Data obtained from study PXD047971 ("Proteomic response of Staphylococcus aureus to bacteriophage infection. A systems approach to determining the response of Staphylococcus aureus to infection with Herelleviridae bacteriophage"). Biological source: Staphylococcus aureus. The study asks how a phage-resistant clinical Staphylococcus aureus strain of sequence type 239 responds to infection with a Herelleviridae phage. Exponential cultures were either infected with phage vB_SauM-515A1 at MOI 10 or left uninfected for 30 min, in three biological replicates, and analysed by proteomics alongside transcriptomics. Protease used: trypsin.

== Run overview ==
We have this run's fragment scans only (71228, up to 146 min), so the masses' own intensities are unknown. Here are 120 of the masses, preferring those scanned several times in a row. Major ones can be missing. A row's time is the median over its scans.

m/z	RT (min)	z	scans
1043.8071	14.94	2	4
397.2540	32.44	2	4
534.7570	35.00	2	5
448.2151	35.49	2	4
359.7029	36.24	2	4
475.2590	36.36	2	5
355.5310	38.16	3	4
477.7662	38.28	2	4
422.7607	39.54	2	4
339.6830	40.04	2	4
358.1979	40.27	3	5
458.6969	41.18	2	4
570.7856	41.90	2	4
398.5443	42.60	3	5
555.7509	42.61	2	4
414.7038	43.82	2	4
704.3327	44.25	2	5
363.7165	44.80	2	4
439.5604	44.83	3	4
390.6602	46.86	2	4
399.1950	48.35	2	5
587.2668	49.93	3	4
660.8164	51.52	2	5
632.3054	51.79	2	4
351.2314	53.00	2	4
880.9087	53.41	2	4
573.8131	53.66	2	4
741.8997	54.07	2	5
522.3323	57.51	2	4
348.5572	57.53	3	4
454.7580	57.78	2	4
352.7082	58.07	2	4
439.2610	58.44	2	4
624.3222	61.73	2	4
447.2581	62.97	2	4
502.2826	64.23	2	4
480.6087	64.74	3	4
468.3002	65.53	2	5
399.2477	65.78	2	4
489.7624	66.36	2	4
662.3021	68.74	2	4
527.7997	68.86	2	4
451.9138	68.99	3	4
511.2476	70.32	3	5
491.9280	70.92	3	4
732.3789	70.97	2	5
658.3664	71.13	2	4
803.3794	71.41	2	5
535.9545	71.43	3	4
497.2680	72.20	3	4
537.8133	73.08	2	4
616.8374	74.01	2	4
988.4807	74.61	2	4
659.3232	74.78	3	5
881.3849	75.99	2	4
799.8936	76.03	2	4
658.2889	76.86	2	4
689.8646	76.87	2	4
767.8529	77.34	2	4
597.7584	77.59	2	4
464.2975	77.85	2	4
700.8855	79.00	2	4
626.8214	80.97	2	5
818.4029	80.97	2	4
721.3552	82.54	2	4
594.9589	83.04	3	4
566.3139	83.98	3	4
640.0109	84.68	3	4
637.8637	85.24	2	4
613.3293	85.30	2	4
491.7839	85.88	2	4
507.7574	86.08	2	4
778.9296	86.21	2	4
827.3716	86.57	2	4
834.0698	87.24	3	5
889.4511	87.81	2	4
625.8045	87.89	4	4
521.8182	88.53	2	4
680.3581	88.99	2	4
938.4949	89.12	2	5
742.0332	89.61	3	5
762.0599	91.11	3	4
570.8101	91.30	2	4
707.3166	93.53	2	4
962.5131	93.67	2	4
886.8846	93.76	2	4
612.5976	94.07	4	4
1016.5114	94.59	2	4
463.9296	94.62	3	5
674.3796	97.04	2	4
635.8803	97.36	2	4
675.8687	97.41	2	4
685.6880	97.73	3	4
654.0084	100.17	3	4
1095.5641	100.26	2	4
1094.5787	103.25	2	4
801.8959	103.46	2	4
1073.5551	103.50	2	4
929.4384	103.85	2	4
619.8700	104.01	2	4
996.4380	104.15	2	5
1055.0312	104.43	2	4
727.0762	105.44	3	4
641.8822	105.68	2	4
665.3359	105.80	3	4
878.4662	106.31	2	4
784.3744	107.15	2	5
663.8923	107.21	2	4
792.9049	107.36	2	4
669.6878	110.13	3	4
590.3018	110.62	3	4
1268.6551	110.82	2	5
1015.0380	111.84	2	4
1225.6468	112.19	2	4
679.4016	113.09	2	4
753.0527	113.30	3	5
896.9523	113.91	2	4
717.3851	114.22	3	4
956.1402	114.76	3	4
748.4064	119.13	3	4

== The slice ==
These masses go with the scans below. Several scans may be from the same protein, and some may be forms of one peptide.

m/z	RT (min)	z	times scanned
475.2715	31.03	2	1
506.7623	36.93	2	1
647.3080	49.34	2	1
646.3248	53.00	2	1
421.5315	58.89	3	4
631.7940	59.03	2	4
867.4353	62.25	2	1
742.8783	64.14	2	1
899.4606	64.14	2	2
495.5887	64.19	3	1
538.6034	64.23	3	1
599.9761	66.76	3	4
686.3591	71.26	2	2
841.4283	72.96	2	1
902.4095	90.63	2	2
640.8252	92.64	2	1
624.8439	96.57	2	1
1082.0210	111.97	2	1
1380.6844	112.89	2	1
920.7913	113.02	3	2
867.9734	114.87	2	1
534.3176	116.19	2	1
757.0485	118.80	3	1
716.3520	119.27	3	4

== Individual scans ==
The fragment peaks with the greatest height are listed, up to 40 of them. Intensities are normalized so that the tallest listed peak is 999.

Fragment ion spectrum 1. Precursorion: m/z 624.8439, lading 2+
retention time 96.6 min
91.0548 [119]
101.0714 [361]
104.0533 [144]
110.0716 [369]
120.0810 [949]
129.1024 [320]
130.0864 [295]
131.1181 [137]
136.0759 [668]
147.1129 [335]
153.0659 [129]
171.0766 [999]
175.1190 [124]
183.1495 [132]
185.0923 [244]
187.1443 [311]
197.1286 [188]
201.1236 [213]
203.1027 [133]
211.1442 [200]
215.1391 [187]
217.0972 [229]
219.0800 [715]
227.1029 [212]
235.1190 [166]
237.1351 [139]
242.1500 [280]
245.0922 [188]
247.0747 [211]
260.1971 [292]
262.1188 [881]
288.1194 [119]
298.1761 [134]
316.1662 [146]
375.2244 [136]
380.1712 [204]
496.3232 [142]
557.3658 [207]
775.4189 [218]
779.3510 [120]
Plausible peptides:
1. FNVLGETIDLK	99%
Protein: ATP synthase subunit beta (atpD, P63679)
Fragment assignments:
| m/z | ion |
|---|---|
| 120.0810 | imm F |
| 129.1024 | y1-H2O |
| 130.0864 | y1-NH3 |
| 147.1129 | y1 |
| 245.0922 | b2-NH3 |
| 260.1971 | y2 |
| 262.1188 | b2 |
| 288.1194 | internal GET |
| 375.2244 | y3 |
| 775.4189 | y7 |

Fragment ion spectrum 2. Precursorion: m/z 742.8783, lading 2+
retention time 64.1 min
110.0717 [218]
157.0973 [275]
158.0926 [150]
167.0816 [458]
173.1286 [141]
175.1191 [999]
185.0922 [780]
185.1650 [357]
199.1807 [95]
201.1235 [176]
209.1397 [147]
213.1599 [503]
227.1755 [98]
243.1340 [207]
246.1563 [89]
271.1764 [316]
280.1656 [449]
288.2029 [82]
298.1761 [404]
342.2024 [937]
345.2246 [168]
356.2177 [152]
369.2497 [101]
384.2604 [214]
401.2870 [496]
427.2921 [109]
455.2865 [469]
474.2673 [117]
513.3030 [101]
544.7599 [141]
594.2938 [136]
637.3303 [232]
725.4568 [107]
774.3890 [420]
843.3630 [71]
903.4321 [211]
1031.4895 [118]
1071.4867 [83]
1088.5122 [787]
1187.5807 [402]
Plausible peptides:
1. PSIVGQEHYEVAR	99%
Protein: ATP synthase subunit beta (atpD, P63679)
Fragment assignments:
| m/z | ion |
|---|---|
| 110.0717 | imm H |
| 157.0973 | a2 |
| 158.0926 | y1-NH3 |
| 167.0816 | b2-H2O |
| 173.1286 | internal SI-CO |
| 175.1191 | y1 |
| 185.0922 | b2 |
| 185.1650 | internal IV-CO |
| 201.1235 | internal SI |
| 213.1599 | internal IV |
| 246.1563 | y2 |
| 280.1656 | b3-H2O |
| 298.1761 | b3 |
| 345.2246 | y3 |
| 474.2673 | y4 |
| 544.7599 | y9++ |
| 594.2938 | y10++ |
| 637.3303 | y5 |
| 774.3890 | y6 |
| 903.4321 | y7 |
| 1031.4895 | y8 |
| 1071.4867 | y9-NH3 |
| 1088.5122 | y9 |
| 1187.5807 | y10 |

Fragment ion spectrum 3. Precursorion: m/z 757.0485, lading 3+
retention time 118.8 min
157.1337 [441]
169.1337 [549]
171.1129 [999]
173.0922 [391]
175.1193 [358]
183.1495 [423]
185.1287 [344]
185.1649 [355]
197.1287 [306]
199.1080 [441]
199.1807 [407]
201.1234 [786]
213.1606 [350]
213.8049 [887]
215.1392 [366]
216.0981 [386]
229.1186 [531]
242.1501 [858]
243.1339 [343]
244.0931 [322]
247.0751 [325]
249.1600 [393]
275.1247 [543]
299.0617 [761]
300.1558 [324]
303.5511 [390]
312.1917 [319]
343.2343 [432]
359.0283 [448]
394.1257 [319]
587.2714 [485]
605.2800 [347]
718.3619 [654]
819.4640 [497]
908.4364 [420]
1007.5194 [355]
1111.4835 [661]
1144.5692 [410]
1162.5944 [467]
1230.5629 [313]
Plausible peptides:
1. IQFFLSQNFHVAEQFTGQK	60%
2. anything else	40%
Protein: ATP synthase subunit beta (atpD, P63679), if the peptide is right
Fragment assignments:
| m/z | ion |
|---|---|
| 242.1501 | b2 |
| 908.4364 | y8 |
| 1007.5194 | y9 |
| 1144.5692 | y10 |

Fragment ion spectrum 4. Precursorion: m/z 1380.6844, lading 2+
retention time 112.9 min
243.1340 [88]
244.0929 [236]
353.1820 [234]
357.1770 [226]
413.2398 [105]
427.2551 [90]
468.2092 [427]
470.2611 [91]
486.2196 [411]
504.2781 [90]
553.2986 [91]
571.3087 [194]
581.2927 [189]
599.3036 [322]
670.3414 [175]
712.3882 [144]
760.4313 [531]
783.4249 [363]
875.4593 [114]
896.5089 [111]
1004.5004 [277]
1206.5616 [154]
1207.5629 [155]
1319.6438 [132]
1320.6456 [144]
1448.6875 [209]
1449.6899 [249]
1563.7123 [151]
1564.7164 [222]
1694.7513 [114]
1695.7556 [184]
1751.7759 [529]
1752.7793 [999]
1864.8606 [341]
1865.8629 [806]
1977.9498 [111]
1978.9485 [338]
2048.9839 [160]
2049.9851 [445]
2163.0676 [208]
Plausible peptides:
1. ELQDIIAILGMDELSDEDKQTVER	99%
Protein: ATP synthase subunit beta (atpD, P63679)
Fragment assignments:
| m/z | ion |
|---|---|
| 243.1340 | b2 |
| 244.0929 | internal QD |
| 353.1820 | b3-H2O |
| 357.1770 | internal LQD |
| 413.2398 | internal DIIA |
| 468.2092 | b4-H2O |
| 470.2611 | internal LQDI |
| 486.2196 | b4 |
| 504.2781 | y4 |
| 571.3087 | a5 |
| 581.2927 | b5-H2O |
| 599.3036 | b5 |
| 712.3882 | b6 |
| 760.4313 | y6 |
| 783.4249 | b7 |
| 875.4593 | y7 |
| 896.5089 | b8 |
| 1004.5004 | y8 |
| 1206.5616 | y10 |
| 1207.5629 | y10 M+1 |
| 1319.6438 | y11 |
| 1320.6456 | y11 M+1 |
| 1448.6875 | y12 |
| 1449.6899 | y12 M+1 |
| 1563.7123 | y13 |
| 1564.7164 | y13 M+1 |
| 1694.7513 | y14 |
| 1695.7556 | y14 M+1 |
| 1751.7759 | y15 |
| 1752.7793 | y15 M+1 |
| 1864.8606 | y16 |
| 1977.9498 | y17 |
| 2048.9839 | y18 |

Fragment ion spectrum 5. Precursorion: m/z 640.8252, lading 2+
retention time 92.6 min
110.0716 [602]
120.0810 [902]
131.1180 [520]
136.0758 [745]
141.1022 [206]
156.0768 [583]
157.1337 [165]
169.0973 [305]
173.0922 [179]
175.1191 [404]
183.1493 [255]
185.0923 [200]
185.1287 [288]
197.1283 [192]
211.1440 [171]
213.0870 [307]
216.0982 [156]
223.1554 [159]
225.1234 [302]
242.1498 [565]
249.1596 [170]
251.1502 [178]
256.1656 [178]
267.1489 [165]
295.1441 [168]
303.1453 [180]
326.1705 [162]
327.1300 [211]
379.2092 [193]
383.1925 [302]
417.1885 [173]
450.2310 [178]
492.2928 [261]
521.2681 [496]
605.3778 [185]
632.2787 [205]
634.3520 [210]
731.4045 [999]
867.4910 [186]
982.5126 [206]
Plausible peptides:
1. IQFFLSQNFH	99%
Protein: ATP synthase subunit beta (atpD, P63679)
Fragment assignments:
| m/z | ion |
|---|---|
| 110.0716 | imm H |
| 120.0810 | imm F |
| 156.0768 | y1 |
| 225.1234 | b2-NH3 |
| 242.1498 | b2 |
| 303.1453 | y2 |
| 417.1885 | y3 |
| 632.2787 | y5 |

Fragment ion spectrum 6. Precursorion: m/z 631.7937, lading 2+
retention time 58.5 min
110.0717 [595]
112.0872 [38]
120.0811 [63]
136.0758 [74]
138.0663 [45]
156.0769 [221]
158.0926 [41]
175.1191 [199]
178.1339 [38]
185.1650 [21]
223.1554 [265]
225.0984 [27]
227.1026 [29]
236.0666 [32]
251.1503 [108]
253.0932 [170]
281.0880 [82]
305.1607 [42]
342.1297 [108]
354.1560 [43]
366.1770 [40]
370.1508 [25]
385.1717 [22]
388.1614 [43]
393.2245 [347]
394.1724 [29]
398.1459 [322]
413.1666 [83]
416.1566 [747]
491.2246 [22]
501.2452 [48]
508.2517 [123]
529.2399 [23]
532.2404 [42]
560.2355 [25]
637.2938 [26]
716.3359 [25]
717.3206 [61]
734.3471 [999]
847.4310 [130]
Plausible peptides:
1. YDHIPEDAFR	99%
Protein: ATP synthase subunit beta (atpD, P63679)
Fragment assignments:
| m/z | ion |
|---|---|
| 110.0717 | imm H |
| 112.0872 | imm R-NH3 |
| 120.0811 | imm F |
| 136.0758 | imm Y |
| 158.0926 | y1-NH3 |
| 175.1191 | y1 |
| 223.1554 | internal HI-CO |
| 225.0984 | internal DH-CO |
| 227.1026 | internal PE |
| 251.1503 | internal HI |
| 253.0932 | internal DH |
| 305.1607 | y2-NH3 |
| 342.1297 | internal PED |
| 366.1770 | internal DHI |
| 388.1614 | a3 |
| 393.2245 | y3 |
| 398.1459 | b3-H2O |
| 413.1666 | internal PEDA |
| 416.1566 | b3 |
| 491.2246 | y4-NH3 |
| 501.2452 | a4 |
| 508.2517 | y4 |
| 529.2399 | b4 |
| 560.2355 | internal PEDAF |
| 637.2938 | y5 |
| 716.3359 | y6-H2O |
| 717.3206 | y6-NH3 |
| 734.3471 | y6 |
| 847.4310 | y7 |

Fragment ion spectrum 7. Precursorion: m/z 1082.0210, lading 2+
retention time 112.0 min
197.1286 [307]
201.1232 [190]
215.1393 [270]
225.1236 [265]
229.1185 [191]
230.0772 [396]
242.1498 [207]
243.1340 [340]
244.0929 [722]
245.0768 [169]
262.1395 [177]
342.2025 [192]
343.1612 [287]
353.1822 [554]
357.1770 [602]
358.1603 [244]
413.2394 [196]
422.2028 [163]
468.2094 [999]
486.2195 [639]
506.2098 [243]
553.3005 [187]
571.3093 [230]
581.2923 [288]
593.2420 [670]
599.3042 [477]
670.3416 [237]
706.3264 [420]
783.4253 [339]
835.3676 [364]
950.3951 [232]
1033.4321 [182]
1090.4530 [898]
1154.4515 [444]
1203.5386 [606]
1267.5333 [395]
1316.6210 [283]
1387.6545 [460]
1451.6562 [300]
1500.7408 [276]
Against scan 4, the neutral mass is about 597.33 Da lighter. Shared peaks include that scan's b2, b4, b5 and b7. Moved by the same mass: scan 4's y15 to 1154.4515 (y10 here), y16 to 1267.5333 (y11 here), y18 to 1451.6562 (y13 here).
Plausible peptides:
1. ELQDIIAILGM[+15.9949]DELSDEDK	99%
Protein: ATP synthase subunit beta (atpD, P63679)
Fragment assignments:
| m/z | ion |
|---|---|
| 201.1232 | internal LS |
| 215.1393 | a2 |
| 225.1236 | b2-H2O |
| 229.1185 | internal DI |
| 242.1498 | internal LQ |
| 243.1340 | b2 |
| 244.0929 | internal QD |
| 245.0768 | internal DE |
| 262.1395 | y2 |
| 342.2025 | internal DII |
| 353.1822 | b3-H2O |
| 357.1770 | internal LQD |
| 358.1603 | internal DEL |
| 413.2394 | internal DIIA |
| 468.2094 | b4-H2O |
| 486.2195 | b4 |
| 506.2098 | y4 |
| 571.3093 | a5 |
| 581.2923 | b5-H2O |
| 593.2420 | y5 |
| 599.3042 | b5 |
| 706.3264 | y6 |
| 783.4253 | b7 |
| 835.3676 | y7 |
| 950.3951 | y8 |
| 1033.4321 | y9-CH4SO |
| 1090.4530 | y10-CH4SO |
| 1154.4515 | y10 |
| 1203.5386 | y11-CH4SO |
| 1267.5333 | y11 |
| 1316.6210 | y12-CH4SO |
| 1387.6545 | y13-CH4SO |
| 1451.6562 | y13 |
| 1500.7408 | y14-CH4SO |

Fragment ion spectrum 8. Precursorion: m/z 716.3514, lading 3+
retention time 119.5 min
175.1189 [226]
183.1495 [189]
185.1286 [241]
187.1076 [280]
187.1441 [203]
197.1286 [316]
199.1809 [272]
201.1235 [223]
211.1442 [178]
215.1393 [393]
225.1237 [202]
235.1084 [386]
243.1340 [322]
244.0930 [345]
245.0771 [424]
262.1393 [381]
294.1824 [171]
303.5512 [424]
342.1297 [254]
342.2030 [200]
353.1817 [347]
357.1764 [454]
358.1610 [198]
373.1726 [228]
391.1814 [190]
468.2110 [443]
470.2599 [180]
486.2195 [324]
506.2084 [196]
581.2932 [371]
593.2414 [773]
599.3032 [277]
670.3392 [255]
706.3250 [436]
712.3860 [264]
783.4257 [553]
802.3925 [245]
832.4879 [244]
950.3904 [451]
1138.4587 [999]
Compared with scan 7, this peptide measures about 16.00 Da lighter. Recurring here: that scan's b4, b5, b7, y2, y4, y5, y6 and y8. Moved by the same mass: scan 7's y10 to 1138.4587.
Plausible peptides:
1. ELQDIIAILGMDELSDEDK	99%
Protein: ATP synthase subunit beta (atpD, P63679)
Fragment assignments:
| m/z | ion |
|---|---|
| 185.1286 | internal IA |
| 201.1235 | internal LS |
| 215.1393 | a2 |
| 225.1237 | b2-H2O |
| 243.1340 | b2 |
| 244.0930 | internal QD |
| 245.0771 | internal DE |
| 262.1393 | y2 |
| 342.2030 | internal DII |
| 353.1817 | b3-H2O |
| 357.1764 | internal LQD |
| 358.1610 | internal DEL |
| 373.1726 | y3-H2O |
| 391.1814 | y3 |
| 468.2110 | b4-H2O |
| 470.2599 | internal LQDI |
| 486.2195 | b4 |
| 506.2084 | y4 |
| 581.2932 | b5-H2O |
| 593.2414 | y5 |
| 599.3032 | b5 |
| 706.3250 | y6 |
| 712.3860 | b6 |
| 783.4257 | b7 |
| 950.3904 | y8 |
| 1138.4587 | y10 |

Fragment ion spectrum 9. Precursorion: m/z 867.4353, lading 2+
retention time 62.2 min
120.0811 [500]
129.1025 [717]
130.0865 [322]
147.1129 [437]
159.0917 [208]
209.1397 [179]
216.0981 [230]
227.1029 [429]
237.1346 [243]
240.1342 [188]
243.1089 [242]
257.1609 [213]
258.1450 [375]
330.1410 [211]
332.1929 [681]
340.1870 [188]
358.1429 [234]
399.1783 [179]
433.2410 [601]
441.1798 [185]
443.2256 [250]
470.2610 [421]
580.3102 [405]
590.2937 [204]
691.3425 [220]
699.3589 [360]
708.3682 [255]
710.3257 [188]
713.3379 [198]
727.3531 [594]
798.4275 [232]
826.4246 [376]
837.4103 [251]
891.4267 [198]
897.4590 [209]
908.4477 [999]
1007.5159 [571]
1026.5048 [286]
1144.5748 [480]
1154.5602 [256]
Plausible peptides:
1. LSQNFHVAEQFTGQK	99%
Protein: ATP synthase subunit beta (atpD, P63679)
Fragment assignments:
| m/z | ion |
|---|---|
| 120.0811 | imm F |
| 129.1025 | y1-H2O |
| 130.0865 | y1-NH3 |
| 147.1129 | y1 |
| 209.1397 | internal HV-CO |
| 216.0981 | internal SQ |
| 237.1346 | internal HV |
| 243.1089 | internal QN |
| 257.1609 | y2-H2O |
| 258.1450 | y2-NH3 |
| 330.1410 | internal SQN |
| 332.1929 | y3 |
| 399.1783 | internal NFH |
| 433.2410 | y4 |
| 443.2256 | b4 |
| 580.3102 | y5 |
| 590.2937 | b5 |
| 691.3425 | y6-NH3 |
| 699.3589 | a6 |
| 708.3682 | y6 |
| 710.3257 | b6-NH3 |
| 727.3531 | b6 |
| 798.4275 | a7 |
| 826.4246 | b7 |
| 837.4103 | y7 |
| 891.4267 | y8-NH3 |
| 897.4590 | b8 |
| 908.4477 | y8 |
| 1007.5159 | y9 |
| 1026.5048 | b9 |
| 1144.5748 | y10 |
| 1154.5602 | b10 |

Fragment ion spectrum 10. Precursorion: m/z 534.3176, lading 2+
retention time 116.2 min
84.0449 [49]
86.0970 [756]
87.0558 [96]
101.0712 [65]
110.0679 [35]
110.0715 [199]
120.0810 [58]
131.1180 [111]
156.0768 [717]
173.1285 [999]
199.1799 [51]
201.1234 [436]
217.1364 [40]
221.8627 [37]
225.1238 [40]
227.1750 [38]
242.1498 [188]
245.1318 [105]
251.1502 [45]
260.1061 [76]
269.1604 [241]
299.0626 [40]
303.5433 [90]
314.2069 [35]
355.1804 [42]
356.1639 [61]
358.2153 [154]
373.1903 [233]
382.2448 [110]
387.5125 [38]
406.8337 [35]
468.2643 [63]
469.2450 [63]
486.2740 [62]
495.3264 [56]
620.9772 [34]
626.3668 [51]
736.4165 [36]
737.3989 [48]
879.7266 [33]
Plausible peptides:
1. SLLQMLLLH	99%
Protein: Uncharacterized protein (ACR79_11150, W8U132)
Fragment assignments:
| m/z | ion |
|---|---|
| 84.0449 | imm Q-NH3 |
| 86.0970 | imm L/I |
| 101.0712 | imm Q |
| 110.0715 | imm H |
| 156.0768 | y1 |
| 173.1285 | a2 |
| 199.1799 | internal LL-CO |
| 201.1234 | b2 |
| 217.1364 | internal ML-CO |
| 227.1750 | internal LL |
| 242.1498 | internal LQ |
| 245.1318 | internal ML |
| 251.1502 | y2-H2O |
| 260.1061 | internal QM |
| 269.1604 | y2 |
| 314.2069 | b3 |
| 358.2153 | internal MLL |
| 373.1903 | internal LQM |
| 382.2448 | y3 |
| 486.2740 | internal LLQM |
| 495.3264 | y4 |
| 626.3668 | y5 |
| 737.3989 | y6-NH3 |

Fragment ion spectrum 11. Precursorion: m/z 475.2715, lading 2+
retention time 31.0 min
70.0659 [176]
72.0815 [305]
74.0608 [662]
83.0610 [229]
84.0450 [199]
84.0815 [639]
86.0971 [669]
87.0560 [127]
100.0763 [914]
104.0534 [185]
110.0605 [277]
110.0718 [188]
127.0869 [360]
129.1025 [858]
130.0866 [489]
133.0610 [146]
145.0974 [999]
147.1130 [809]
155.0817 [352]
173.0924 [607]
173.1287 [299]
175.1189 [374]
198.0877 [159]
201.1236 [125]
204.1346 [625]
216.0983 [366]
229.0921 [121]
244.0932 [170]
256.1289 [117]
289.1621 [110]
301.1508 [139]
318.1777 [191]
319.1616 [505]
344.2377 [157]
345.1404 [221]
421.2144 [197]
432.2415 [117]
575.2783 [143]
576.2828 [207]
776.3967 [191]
Plausible peptides:
1. VTALFVDGK	50%
2. anything else	50%
Protein: Alanine--tRNA ligase (EIG94_17180, A0AB74E093), if the peptide is right
Fragment assignments:
| m/z | ion |
|---|---|
| 72.0815 | imm V |
| 74.0608 | imm T |
| 84.0815 | imm K-NH3 |
| 86.0971 | imm L/I |
| 129.1025 | y1-H2O |
| 130.0866 | y1-NH3 |
| 147.1130 | y1 |
| 173.1287 | a2 |
| 201.1236 | b2 |
| 204.1346 | y2 |
| 301.1508 | y3-H2O |
| 319.1616 | y3 |

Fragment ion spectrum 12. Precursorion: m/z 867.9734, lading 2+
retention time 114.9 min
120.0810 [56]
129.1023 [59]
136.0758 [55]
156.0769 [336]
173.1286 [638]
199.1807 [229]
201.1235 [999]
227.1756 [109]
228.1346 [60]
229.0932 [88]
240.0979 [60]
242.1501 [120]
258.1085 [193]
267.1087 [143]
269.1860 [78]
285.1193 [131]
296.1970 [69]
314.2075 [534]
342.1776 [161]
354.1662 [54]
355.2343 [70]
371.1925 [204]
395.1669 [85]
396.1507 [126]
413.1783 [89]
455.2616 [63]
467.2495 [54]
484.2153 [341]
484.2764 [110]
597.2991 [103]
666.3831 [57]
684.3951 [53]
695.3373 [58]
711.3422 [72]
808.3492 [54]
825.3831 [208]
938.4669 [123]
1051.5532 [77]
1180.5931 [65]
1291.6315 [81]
Plausible peptides:
1. TVLIQELINNIAQEH	99%
Protein: ATP synthase subunit beta (atpD, P63679)
Fragment assignments:
| m/z | ion |
|---|---|
| 156.0769 | y1 |
| 173.1286 | a2 |
| 199.1807 | internal LI-CO |
| 201.1235 | b2 |
| 227.1756 | internal LI |
| 228.1346 | internal IN |
| 229.0932 | internal NN |
| 240.0979 | internal QE-H2O |
| 242.1501 | internal IQ |
| 258.1085 | internal QE |
| 267.1087 | y2-H2O |
| 285.1193 | y2 |
| 296.1970 | b3-H2O |
| 314.2075 | b3 |
| 342.1776 | internal INN |
| 355.2343 | internal LIQ |
| 371.1925 | internal IQE |
| 395.1669 | y3-H2O |
| 396.1507 | y3-NH3 |
| 413.1783 | y3 |
| 455.2616 | internal LINN |
| 484.2153 | y4 |
| 484.2764 | internal LIQE |
| 597.2991 | y5 |
| 666.3831 | b6-H2O |
| 684.3951 | b6 |
| 711.3422 | y6 |
| 825.3831 | y7 |
| 938.4669 | y8 |
| 1051.5532 | y9 |
| 1180.5931 | y10 |
| 1291.6315 | y11-NH3 |

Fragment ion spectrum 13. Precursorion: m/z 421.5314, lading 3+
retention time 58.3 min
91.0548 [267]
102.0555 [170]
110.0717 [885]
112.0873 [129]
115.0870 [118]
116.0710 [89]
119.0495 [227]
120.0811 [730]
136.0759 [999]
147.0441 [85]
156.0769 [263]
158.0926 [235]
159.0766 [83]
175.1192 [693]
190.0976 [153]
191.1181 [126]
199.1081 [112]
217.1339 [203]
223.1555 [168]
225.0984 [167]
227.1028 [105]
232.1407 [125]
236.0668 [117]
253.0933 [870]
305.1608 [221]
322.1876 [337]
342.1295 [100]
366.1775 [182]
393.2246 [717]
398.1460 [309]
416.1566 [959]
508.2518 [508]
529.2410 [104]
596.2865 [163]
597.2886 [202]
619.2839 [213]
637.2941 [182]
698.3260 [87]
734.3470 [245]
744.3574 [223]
The same neutral mass as scan 6, in a different charge state and at about the same time. Recurring here: that scan's b3, b4, y1, y3, y4, y5 and y6.
Plausible peptides:
1. YDHIPEDAFR	99%
Protein: ATP synthase subunit beta (atpD, P63679)
Fragment assignments:
| m/z | ion |
|---|---|
| 102.0555 | imm E |
| 110.0717 | imm H |
| 112.0873 | imm R-NH3 |
| 120.0811 | imm F |
| 136.0759 | imm Y |
| 158.0926 | y1-NH3 |
| 175.1192 | y1 |
| 199.1081 | internal PE-CO |
| 225.0984 | internal DH-CO |
| 227.1028 | internal PE |
| 253.0933 | internal DH |
| 305.1608 | y2-NH3 |
| 322.1876 | y2 |
| 342.1295 | internal PED |
| 366.1775 | internal DHI |
| 393.2246 | y3 |
| 398.1460 | b3-H2O |
| 416.1566 | b3 |
| 508.2518 | y4 |
| 529.2410 | b4 |
| 619.2839 | y5-H2O |
| 637.2941 | y5 |
| 734.3470 | y6 |

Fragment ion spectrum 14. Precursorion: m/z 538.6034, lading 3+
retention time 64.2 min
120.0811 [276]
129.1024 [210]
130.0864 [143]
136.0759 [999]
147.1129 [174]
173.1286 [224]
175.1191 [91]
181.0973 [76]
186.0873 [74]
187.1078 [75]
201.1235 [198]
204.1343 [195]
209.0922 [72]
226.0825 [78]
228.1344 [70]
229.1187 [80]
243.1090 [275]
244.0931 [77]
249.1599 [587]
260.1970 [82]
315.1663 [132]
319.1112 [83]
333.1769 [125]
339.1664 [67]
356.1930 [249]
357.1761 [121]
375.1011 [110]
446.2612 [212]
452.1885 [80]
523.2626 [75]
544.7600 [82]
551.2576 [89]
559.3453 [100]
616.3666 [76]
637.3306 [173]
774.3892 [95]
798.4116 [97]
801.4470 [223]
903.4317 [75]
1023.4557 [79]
Against scan 2, this peptide measures about 129.05 Da heavier. Recurring here: scan 2's y1, y5, y6, y7 and y9++.
Plausible peptides:
1. EPSIVGQEHYEVAR	90%
Protein: ATP synthase subunit beta (atpD, P63679)
Fragment assignments:
| m/z | ion |
|---|---|
| 136.0759 | imm Y |
| 175.1191 | y1 |
| 209.0922 | b2-H2O |
| 452.1885 | internal GQEH |
| 544.7600 | y9++ |
| 637.3306 | y5 |
| 774.3892 | y6 |
| 903.4317 | y7 |

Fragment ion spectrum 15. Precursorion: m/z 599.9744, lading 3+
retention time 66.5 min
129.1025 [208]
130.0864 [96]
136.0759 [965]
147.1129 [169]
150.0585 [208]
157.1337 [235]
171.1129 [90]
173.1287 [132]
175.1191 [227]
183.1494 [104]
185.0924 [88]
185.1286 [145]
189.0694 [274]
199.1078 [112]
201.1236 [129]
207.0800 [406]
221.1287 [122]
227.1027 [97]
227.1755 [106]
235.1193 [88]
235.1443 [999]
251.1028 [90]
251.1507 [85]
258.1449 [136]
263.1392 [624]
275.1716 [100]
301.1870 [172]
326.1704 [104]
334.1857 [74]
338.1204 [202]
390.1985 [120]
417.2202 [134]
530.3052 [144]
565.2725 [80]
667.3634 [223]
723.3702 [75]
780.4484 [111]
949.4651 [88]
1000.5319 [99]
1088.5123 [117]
Plausible peptides:
1. ALEPSIVGQEHYEVAR	60%
2. TSPSNRHRGM[+15.9949]INGVQK	10%
3. anything else	30%
Protein: ATP synthase subunit beta (atpD, P63679), if the peptide is right
Fragment assignments, taking the likeliest candidate:
| m/z | ion |
|---|---|
| 136.0759 | imm Y |
| 157.1337 | a2 |
| 175.1191 | y1 |
| 185.1286 | b2 |
| 1088.5123 | y9 |

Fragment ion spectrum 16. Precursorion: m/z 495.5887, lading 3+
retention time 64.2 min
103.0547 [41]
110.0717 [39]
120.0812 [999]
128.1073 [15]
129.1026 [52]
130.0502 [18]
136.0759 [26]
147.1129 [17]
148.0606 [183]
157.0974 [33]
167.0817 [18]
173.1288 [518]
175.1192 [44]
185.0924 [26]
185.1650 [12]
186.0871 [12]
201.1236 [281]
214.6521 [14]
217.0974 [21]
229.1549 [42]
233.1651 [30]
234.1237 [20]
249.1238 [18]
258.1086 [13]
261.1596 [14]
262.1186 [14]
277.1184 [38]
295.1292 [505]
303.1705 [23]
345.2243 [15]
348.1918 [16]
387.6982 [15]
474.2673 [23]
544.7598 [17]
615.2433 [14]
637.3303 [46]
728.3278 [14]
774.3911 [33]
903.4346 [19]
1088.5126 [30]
The same neutral mass as scan 2, at another charge and at about the same time. Shared peaks include that scan's y1, y3, y4, y5, y6, y7, y9 and y9++.
Plausible peptides:
1. PSIVGQEHYEVAR	90%
Protein: ATP synthase subunit beta (atpD, P63679)
Fragment assignments:
| m/z | ion |
|---|---|
| 110.0717 | imm H |
| 136.0759 | imm Y |
| 157.0974 | a2 |
| 167.0817 | b2-H2O |
| 175.1192 | y1 |
| 185.0924 | b2 |
| 345.2243 | y3 |
| 387.6982 | y6++ |
| 474.2673 | y4 |
| 544.7598 | y9++ |
| 637.3303 | y5 |
| 774.3911 | y6 |
| 903.4346 | y7 |
| 1088.5126 | y9 |

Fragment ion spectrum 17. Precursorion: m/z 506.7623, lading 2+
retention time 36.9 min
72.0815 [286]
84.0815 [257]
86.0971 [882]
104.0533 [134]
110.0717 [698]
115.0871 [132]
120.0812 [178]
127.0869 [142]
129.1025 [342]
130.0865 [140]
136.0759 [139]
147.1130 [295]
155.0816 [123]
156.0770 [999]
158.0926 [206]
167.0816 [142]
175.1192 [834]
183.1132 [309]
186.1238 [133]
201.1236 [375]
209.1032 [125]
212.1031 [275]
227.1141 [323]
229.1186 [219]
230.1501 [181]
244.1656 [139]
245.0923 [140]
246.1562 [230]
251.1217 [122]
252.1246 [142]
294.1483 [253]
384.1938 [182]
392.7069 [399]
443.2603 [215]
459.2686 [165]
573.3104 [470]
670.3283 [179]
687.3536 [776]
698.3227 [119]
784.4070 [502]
Plausible peptides:
1. LDPNNNVAR	99%
Protein: Uncharacterized protein (ACR79_11150, W8U132)
Fragment assignments:
| m/z | ion |
|---|---|
| 72.0815 | imm V |
| 86.0971 | imm L/I |
| 158.0926 | y1-NH3 |
| 175.1192 | y1 |
| 201.1236 | a2 |
| 212.1031 | internal PN |
| 229.1186 | b2 |
| 246.1562 | y2 |
| 384.1938 | y7-NH3++ |
| 392.7069 | y7++ |
| 459.2686 | y4 |
| 573.3104 | y5 |
| 670.3283 | y6-NH3 |
| 687.3536 | y6 |
| 784.4070 | y7 |

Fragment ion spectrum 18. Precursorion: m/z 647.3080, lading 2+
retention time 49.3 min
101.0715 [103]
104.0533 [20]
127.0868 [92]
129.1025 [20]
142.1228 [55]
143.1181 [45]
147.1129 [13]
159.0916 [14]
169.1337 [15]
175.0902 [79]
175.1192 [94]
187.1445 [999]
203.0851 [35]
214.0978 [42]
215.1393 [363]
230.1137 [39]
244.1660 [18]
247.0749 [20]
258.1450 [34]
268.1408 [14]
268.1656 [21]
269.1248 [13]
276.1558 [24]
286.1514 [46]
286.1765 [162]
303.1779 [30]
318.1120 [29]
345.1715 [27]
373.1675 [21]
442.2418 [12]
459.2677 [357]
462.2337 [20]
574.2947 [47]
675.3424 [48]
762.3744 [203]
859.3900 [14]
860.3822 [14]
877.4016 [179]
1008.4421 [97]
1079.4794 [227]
Plausible peptides:
1. TIAMDSTDGVQR	99%
Protein: ATP synthase subunit beta (atpD, P63679)
Fragment assignments:
| m/z | ion |
|---|---|
| 101.0715 | imm Q |
| 104.0533 | imm M |
| 175.0902 | internal AM-CO |
| 175.1192 | y1 |
| 187.1445 | a2 |
| 203.0851 | internal AM |
| 215.1393 | b2 |
| 247.0749 | internal MD |
| 268.1656 | b3-H2O |
| 286.1514 | y2-NH3 |
| 286.1765 | b3 |
| 303.1779 | y2 |
| 318.1120 | internal AMD |
| 442.2418 | y4-NH3 |
| 459.2677 | y4 |
| 574.2947 | y5 |
| 675.3424 | y6 |
| 762.3744 | y7 |
| 859.3900 | y8-H2O |
| 860.3822 | y8-NH3 |
| 877.4016 | y8 |
| 1008.4421 | y9 |
| 1079.4794 | y10 |

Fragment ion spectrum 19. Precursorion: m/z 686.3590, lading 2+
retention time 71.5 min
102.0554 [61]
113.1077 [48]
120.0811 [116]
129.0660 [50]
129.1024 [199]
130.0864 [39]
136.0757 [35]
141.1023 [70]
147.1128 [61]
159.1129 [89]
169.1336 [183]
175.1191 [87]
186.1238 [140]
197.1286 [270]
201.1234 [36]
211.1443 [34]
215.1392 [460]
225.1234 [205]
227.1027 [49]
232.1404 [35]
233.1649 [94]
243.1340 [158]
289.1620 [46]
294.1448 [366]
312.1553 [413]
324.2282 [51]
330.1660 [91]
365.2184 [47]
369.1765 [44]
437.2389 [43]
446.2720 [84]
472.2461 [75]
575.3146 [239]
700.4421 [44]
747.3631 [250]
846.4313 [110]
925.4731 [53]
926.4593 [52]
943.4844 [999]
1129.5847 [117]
Plausible peptides:
1. EISVPVGDETLGR	99%
Protein: ATP synthase subunit beta (atpD, P63679)
Fragment assignments:
| m/z | ion |
|---|---|
| 102.0554 | a1 |
| 169.1336 | internal VP-CO |
| 175.1191 | y1 |
| 197.1286 | internal VP |
| 201.1234 | internal IS |
| 215.1392 | a2 |
| 225.1234 | b2-H2O |
| 232.1404 | y2 |
| 243.1340 | b2 |
| 312.1553 | b3-H2O |
| 330.1660 | b3 |
| 369.1765 | internal PVGD |
| 446.2720 | y4 |
| 472.2461 | y9++ |
| 575.3146 | y5 |
| 747.3631 | y7 |
| 846.4313 | y8 |
| 925.4731 | y9-H2O |
| 943.4844 | y9 |
| 1129.5847 | y11 |

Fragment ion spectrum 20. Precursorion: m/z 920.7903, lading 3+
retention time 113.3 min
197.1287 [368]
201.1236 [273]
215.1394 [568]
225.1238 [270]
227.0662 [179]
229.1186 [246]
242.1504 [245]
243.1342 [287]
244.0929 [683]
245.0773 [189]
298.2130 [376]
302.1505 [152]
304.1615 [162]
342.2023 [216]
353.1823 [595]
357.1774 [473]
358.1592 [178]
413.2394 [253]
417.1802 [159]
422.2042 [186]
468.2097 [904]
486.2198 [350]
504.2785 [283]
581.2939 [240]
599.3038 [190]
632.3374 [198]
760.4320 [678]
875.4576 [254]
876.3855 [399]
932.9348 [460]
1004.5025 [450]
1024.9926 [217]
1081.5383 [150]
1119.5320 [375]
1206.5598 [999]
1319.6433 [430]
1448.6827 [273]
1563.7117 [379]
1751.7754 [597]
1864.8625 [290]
The same neutral mass as scan 4, in a different charge state and at about the same time. The peaks in common include that scan's y7, y8, y10, y11, y12, y13, y15 and y16.
Plausible peptides:
1. ELQDIIAILGMDELSDEDKQTVER	99%
Protein: ATP synthase subunit beta (atpD, P63679)
Fragment assignments:
| m/z | ion |
|---|---|
| 201.1236 | internal LS |
| 215.1394 | a2 |
| 225.1238 | b2-H2O |
| 227.0662 | internal DE-H2O |
| 229.1186 | internal DI |
| 242.1504 | internal LQ |
| 243.1342 | b2 |
| 244.0929 | internal QD |
| 245.0773 | internal DE |
| 298.2130 | internal IIA |
| 304.1615 | y2 |
| 342.2023 | internal DII |
| 353.1823 | b3-H2O |
| 357.1774 | internal LQD |
| 358.1592 | internal DEL |
| 413.2394 | internal DIIA |
| 417.1802 | internal LGMD |
| 468.2097 | b4-H2O |
| 486.2198 | b4 |
| 504.2785 | y4 |
| 581.2939 | b5-H2O |
| 599.3038 | b5 |
| 632.3374 | y5 |
| 760.4320 | y6 |
| 875.4576 | y7 |
| 876.3855 | y15++ |
| 932.9348 | y16++ |
| 1004.5025 | y8 |
| 1024.9926 | y18++ |
| 1081.5383 | y19++ |
| 1119.5320 | y9 |
| 1206.5598 | y10 |
| 1319.6433 | y11 |
| 1448.6827 | y12 |
| 1563.7117 | y13 |
| 1751.7754 | y15 |
| 1864.8625 | y16 |

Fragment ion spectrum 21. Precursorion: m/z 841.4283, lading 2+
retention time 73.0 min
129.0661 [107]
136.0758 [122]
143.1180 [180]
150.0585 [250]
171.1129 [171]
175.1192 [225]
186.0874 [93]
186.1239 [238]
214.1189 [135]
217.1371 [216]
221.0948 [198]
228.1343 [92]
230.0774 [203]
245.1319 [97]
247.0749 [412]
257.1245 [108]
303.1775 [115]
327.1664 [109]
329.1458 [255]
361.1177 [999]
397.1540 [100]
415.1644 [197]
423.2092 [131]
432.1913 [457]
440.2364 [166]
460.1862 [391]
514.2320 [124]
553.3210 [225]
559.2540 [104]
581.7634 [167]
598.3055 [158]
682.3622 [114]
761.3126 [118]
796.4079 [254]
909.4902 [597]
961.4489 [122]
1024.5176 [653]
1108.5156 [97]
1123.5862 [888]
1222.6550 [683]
Plausible peptides:
1. MDNVVVDINELHQR	90%
Protein: Uncharacterized protein (ACR79_11150, W8U132)
Fragment assignments:
| m/z | ion |
|---|---|
| 175.1192 | y1 |
| 186.1239 | internal NV-CO |
| 214.1189 | internal NV |
| 228.1343 | internal IN |
| 230.0774 | internal DN |
| 247.0749 | b2 |
| 303.1775 | y2 |
| 329.1458 | internal DNV |
| 361.1177 | b3 |
| 423.2092 | y3-NH3 |
| 432.1913 | a4 |
| 440.2364 | y3 |
| 460.1862 | b4 |
| 553.3210 | y4 |
| 559.2540 | b5 |
| 682.3622 | y5 |
| 796.4079 | y6 |
| 909.4902 | y7 |
| 1024.5176 | y8 |
| 1123.5862 | y9 |
| 1222.6550 | y10 |

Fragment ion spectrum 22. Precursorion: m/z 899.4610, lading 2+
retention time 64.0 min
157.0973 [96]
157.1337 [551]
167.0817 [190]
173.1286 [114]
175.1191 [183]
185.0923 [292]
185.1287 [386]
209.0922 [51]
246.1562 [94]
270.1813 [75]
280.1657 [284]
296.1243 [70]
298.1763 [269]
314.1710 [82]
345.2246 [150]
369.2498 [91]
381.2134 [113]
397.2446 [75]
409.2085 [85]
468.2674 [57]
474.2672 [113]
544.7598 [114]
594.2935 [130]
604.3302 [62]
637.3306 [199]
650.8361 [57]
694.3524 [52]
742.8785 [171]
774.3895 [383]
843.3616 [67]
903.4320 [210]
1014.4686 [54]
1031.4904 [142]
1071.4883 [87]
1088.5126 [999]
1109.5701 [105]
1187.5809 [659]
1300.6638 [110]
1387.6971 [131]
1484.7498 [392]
Against scan 14, the neutral mass is about 184.12 Da heavier. The peaks in common include that scan's y1, y5, y6, y7 and y9++.
Plausible peptides:
1. ALEPSIVGQEHYEVAR	99%
Protein: ATP synthase subunit beta (atpD, P63679)
Fragment assignments:
| m/z | ion |
|---|---|
| 157.0973 | internal VG |
| 157.1337 | a2 |
| 167.0817 | internal PS-H2O |
| 175.1191 | y1 |
| 185.0923 | internal PS |
| 185.1287 | b2 |
| 246.1562 | y2 |
| 270.1813 | internal IVG |
| 280.1657 | internal PSI-H2O |
| 298.1763 | internal PSI |
| 314.1710 | b3 |
| 345.2246 | y3 |
| 397.2446 | internal PSIV |
| 474.2672 | y4 |
| 544.7598 | y9++ |
| 594.2935 | y10++ |
| 637.3306 | y5 |
| 650.8361 | y11++ |
| 694.3524 | y12++ |
| 742.8785 | y13++ |
| 774.3895 | y6 |
| 903.4320 | y7 |
| 1014.4686 | y8-NH3 |
| 1031.4904 | y8 |
| 1071.4883 | y9-NH3 |
| 1088.5126 | y9 |
| 1187.5809 | y10 |
| 1300.6638 | y11 |
| 1387.6971 | y12 |
| 1484.7498 | y13 |

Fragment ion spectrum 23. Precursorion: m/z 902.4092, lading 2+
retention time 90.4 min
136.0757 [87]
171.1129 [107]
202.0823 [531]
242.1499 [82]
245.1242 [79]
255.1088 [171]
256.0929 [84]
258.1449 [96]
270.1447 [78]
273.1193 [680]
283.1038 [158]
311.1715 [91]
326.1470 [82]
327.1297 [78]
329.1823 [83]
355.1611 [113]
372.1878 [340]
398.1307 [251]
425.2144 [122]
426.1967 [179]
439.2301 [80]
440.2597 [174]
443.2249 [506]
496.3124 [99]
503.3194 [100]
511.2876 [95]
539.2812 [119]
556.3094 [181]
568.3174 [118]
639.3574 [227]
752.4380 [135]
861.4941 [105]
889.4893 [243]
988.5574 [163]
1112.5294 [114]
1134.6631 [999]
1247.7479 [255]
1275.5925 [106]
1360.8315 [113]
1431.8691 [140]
Plausible peptides:
1. EGNDLYFEMSDSGVIK	60%
2. anything else	40%
Protein: ATP synthase subunit beta (atpD, P63679), if the peptide is right
Fragment assignments:
| m/z | ion |
|---|---|
| 136.0757 | imm Y |
| 273.1193 | a3 |
| 283.1038 | b3-H2O |
| 398.1307 | b4-H2O |
| 503.3194 | y5 |
| 1112.5294 | y10 |
| 1275.5925 | y11 |

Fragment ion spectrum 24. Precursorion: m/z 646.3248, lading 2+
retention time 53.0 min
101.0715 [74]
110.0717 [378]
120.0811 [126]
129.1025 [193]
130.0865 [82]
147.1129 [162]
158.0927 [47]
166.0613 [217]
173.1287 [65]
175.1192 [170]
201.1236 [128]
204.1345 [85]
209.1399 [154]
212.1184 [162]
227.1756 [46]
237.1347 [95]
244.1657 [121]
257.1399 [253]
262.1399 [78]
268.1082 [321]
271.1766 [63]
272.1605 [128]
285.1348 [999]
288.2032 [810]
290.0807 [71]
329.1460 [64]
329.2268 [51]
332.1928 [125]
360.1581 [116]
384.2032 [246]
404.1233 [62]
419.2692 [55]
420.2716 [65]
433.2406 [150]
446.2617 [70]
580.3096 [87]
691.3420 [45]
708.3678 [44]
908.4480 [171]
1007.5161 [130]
Against scan 9, this peptide measures about 442.22 Da lighter. Recurring here: scan 9's y1, y3, y4, y5, y6, y8 and y9. Moved by the same mass: that scan's b6 to 285.1348 (b2 here), b7 to 384.2032 (b3 here).
Plausible peptides:
1. FHVAEQFTGQK	99%
Protein: ATP synthase subunit beta (atpD, P63679)
Fragment assignments:
| m/z | ion |
|---|---|
| 101.0715 | imm Q |
| 110.0717 | imm H |
| 120.0811 | imm F |
| 129.1025 | y1-H2O |
| 130.0865 | y1-NH3 |
| 147.1129 | y1 |
| 209.1399 | internal HV-CO |
| 237.1347 | internal HV |
| 257.1399 | a2 |
| 285.1348 | b2 |
| 329.1460 | internal AEQ |
| 332.1928 | y3 |
| 384.2032 | b3 |
| 433.2406 | y4 |
| 580.3096 | y5 |
| 691.3420 | y6-NH3 |
| 708.3678 | y6 |
| 908.4480 | y8 |
| 1007.5161 | y9 |

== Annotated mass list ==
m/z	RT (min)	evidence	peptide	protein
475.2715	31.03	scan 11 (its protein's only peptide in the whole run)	VTALFVDGK (uncertain)	Alanine--tRNA ligase (A0AB74E093), if the peptide is right (rests on one peptide)
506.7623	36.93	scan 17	LDPNNNVAR	Uncharacterized protein (W8U132)
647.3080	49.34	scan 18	TIAMDSTDGVQR	atpD
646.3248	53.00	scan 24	FHVAEQFTGQK	atpD
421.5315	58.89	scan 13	YDHIPEDAFR	atpD
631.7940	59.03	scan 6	YDHIPEDAFR	atpD
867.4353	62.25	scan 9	LSQNFHVAEQFTGQK	atpD
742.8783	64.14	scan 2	PSIVGQEHYEVAR	atpD
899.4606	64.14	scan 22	ALEPSIVGQEHYEVAR	atpD
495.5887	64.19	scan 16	PSIVGQEHYEVAR	atpD
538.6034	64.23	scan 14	EPSIVGQEHYEVAR	atpD
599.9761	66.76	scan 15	ALEPSIVGQEHYEVAR (uncertain)	atpD, if the peptide is right
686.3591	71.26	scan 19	EISVPVGDETLGR	atpD
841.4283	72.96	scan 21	MDNVVVDINELHQR	Uncharacterized protein (W8U132)
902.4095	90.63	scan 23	EGNDLYFEMSDSGVIK (uncertain)	atpD, if the peptide is right
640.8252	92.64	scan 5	IQFFLSQNFH	atpD
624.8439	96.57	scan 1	FNVLGETIDLK	atpD
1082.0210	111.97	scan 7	ELQDIIAILGM[+15.9949]DELSDEDK	atpD
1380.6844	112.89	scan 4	ELQDIIAILGMDELSDEDKQTVER	atpD
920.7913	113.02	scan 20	ELQDIIAILGMDELSDEDKQTVER	atpD
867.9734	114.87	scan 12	TVLIQELINNIAQEH	atpD
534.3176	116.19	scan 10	SLLQMLLLH	Uncharacterized protein (W8U132)
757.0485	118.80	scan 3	IQFFLSQNFHVAEQFTGQK (uncertain)	atpD, if the peptide is right
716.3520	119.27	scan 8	ELQDIIAILGMDELSDEDK	atpD

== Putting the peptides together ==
- Scans 1, 2, 4, 5, 6, 7, 8, 9, 12, 13, 14, 16, 18, 19, 20, 22 and 24: 13 peptides of ATP synthase subunit beta (atpD, P63679). These scans cover residues 58-69, 79-91, 93-103, 162-176, 350-365, 376-399, 403-421 and 442-451 of its 470 residues. Scans 3, 15 and 23 may belong here too.
- Scans 10, 17 and 21: 3 peptides of Uncharacterized protein (ACR79_11150, W8U132). These scans cover residues 101-109, 131-139 and 149-162 of its 165 residues.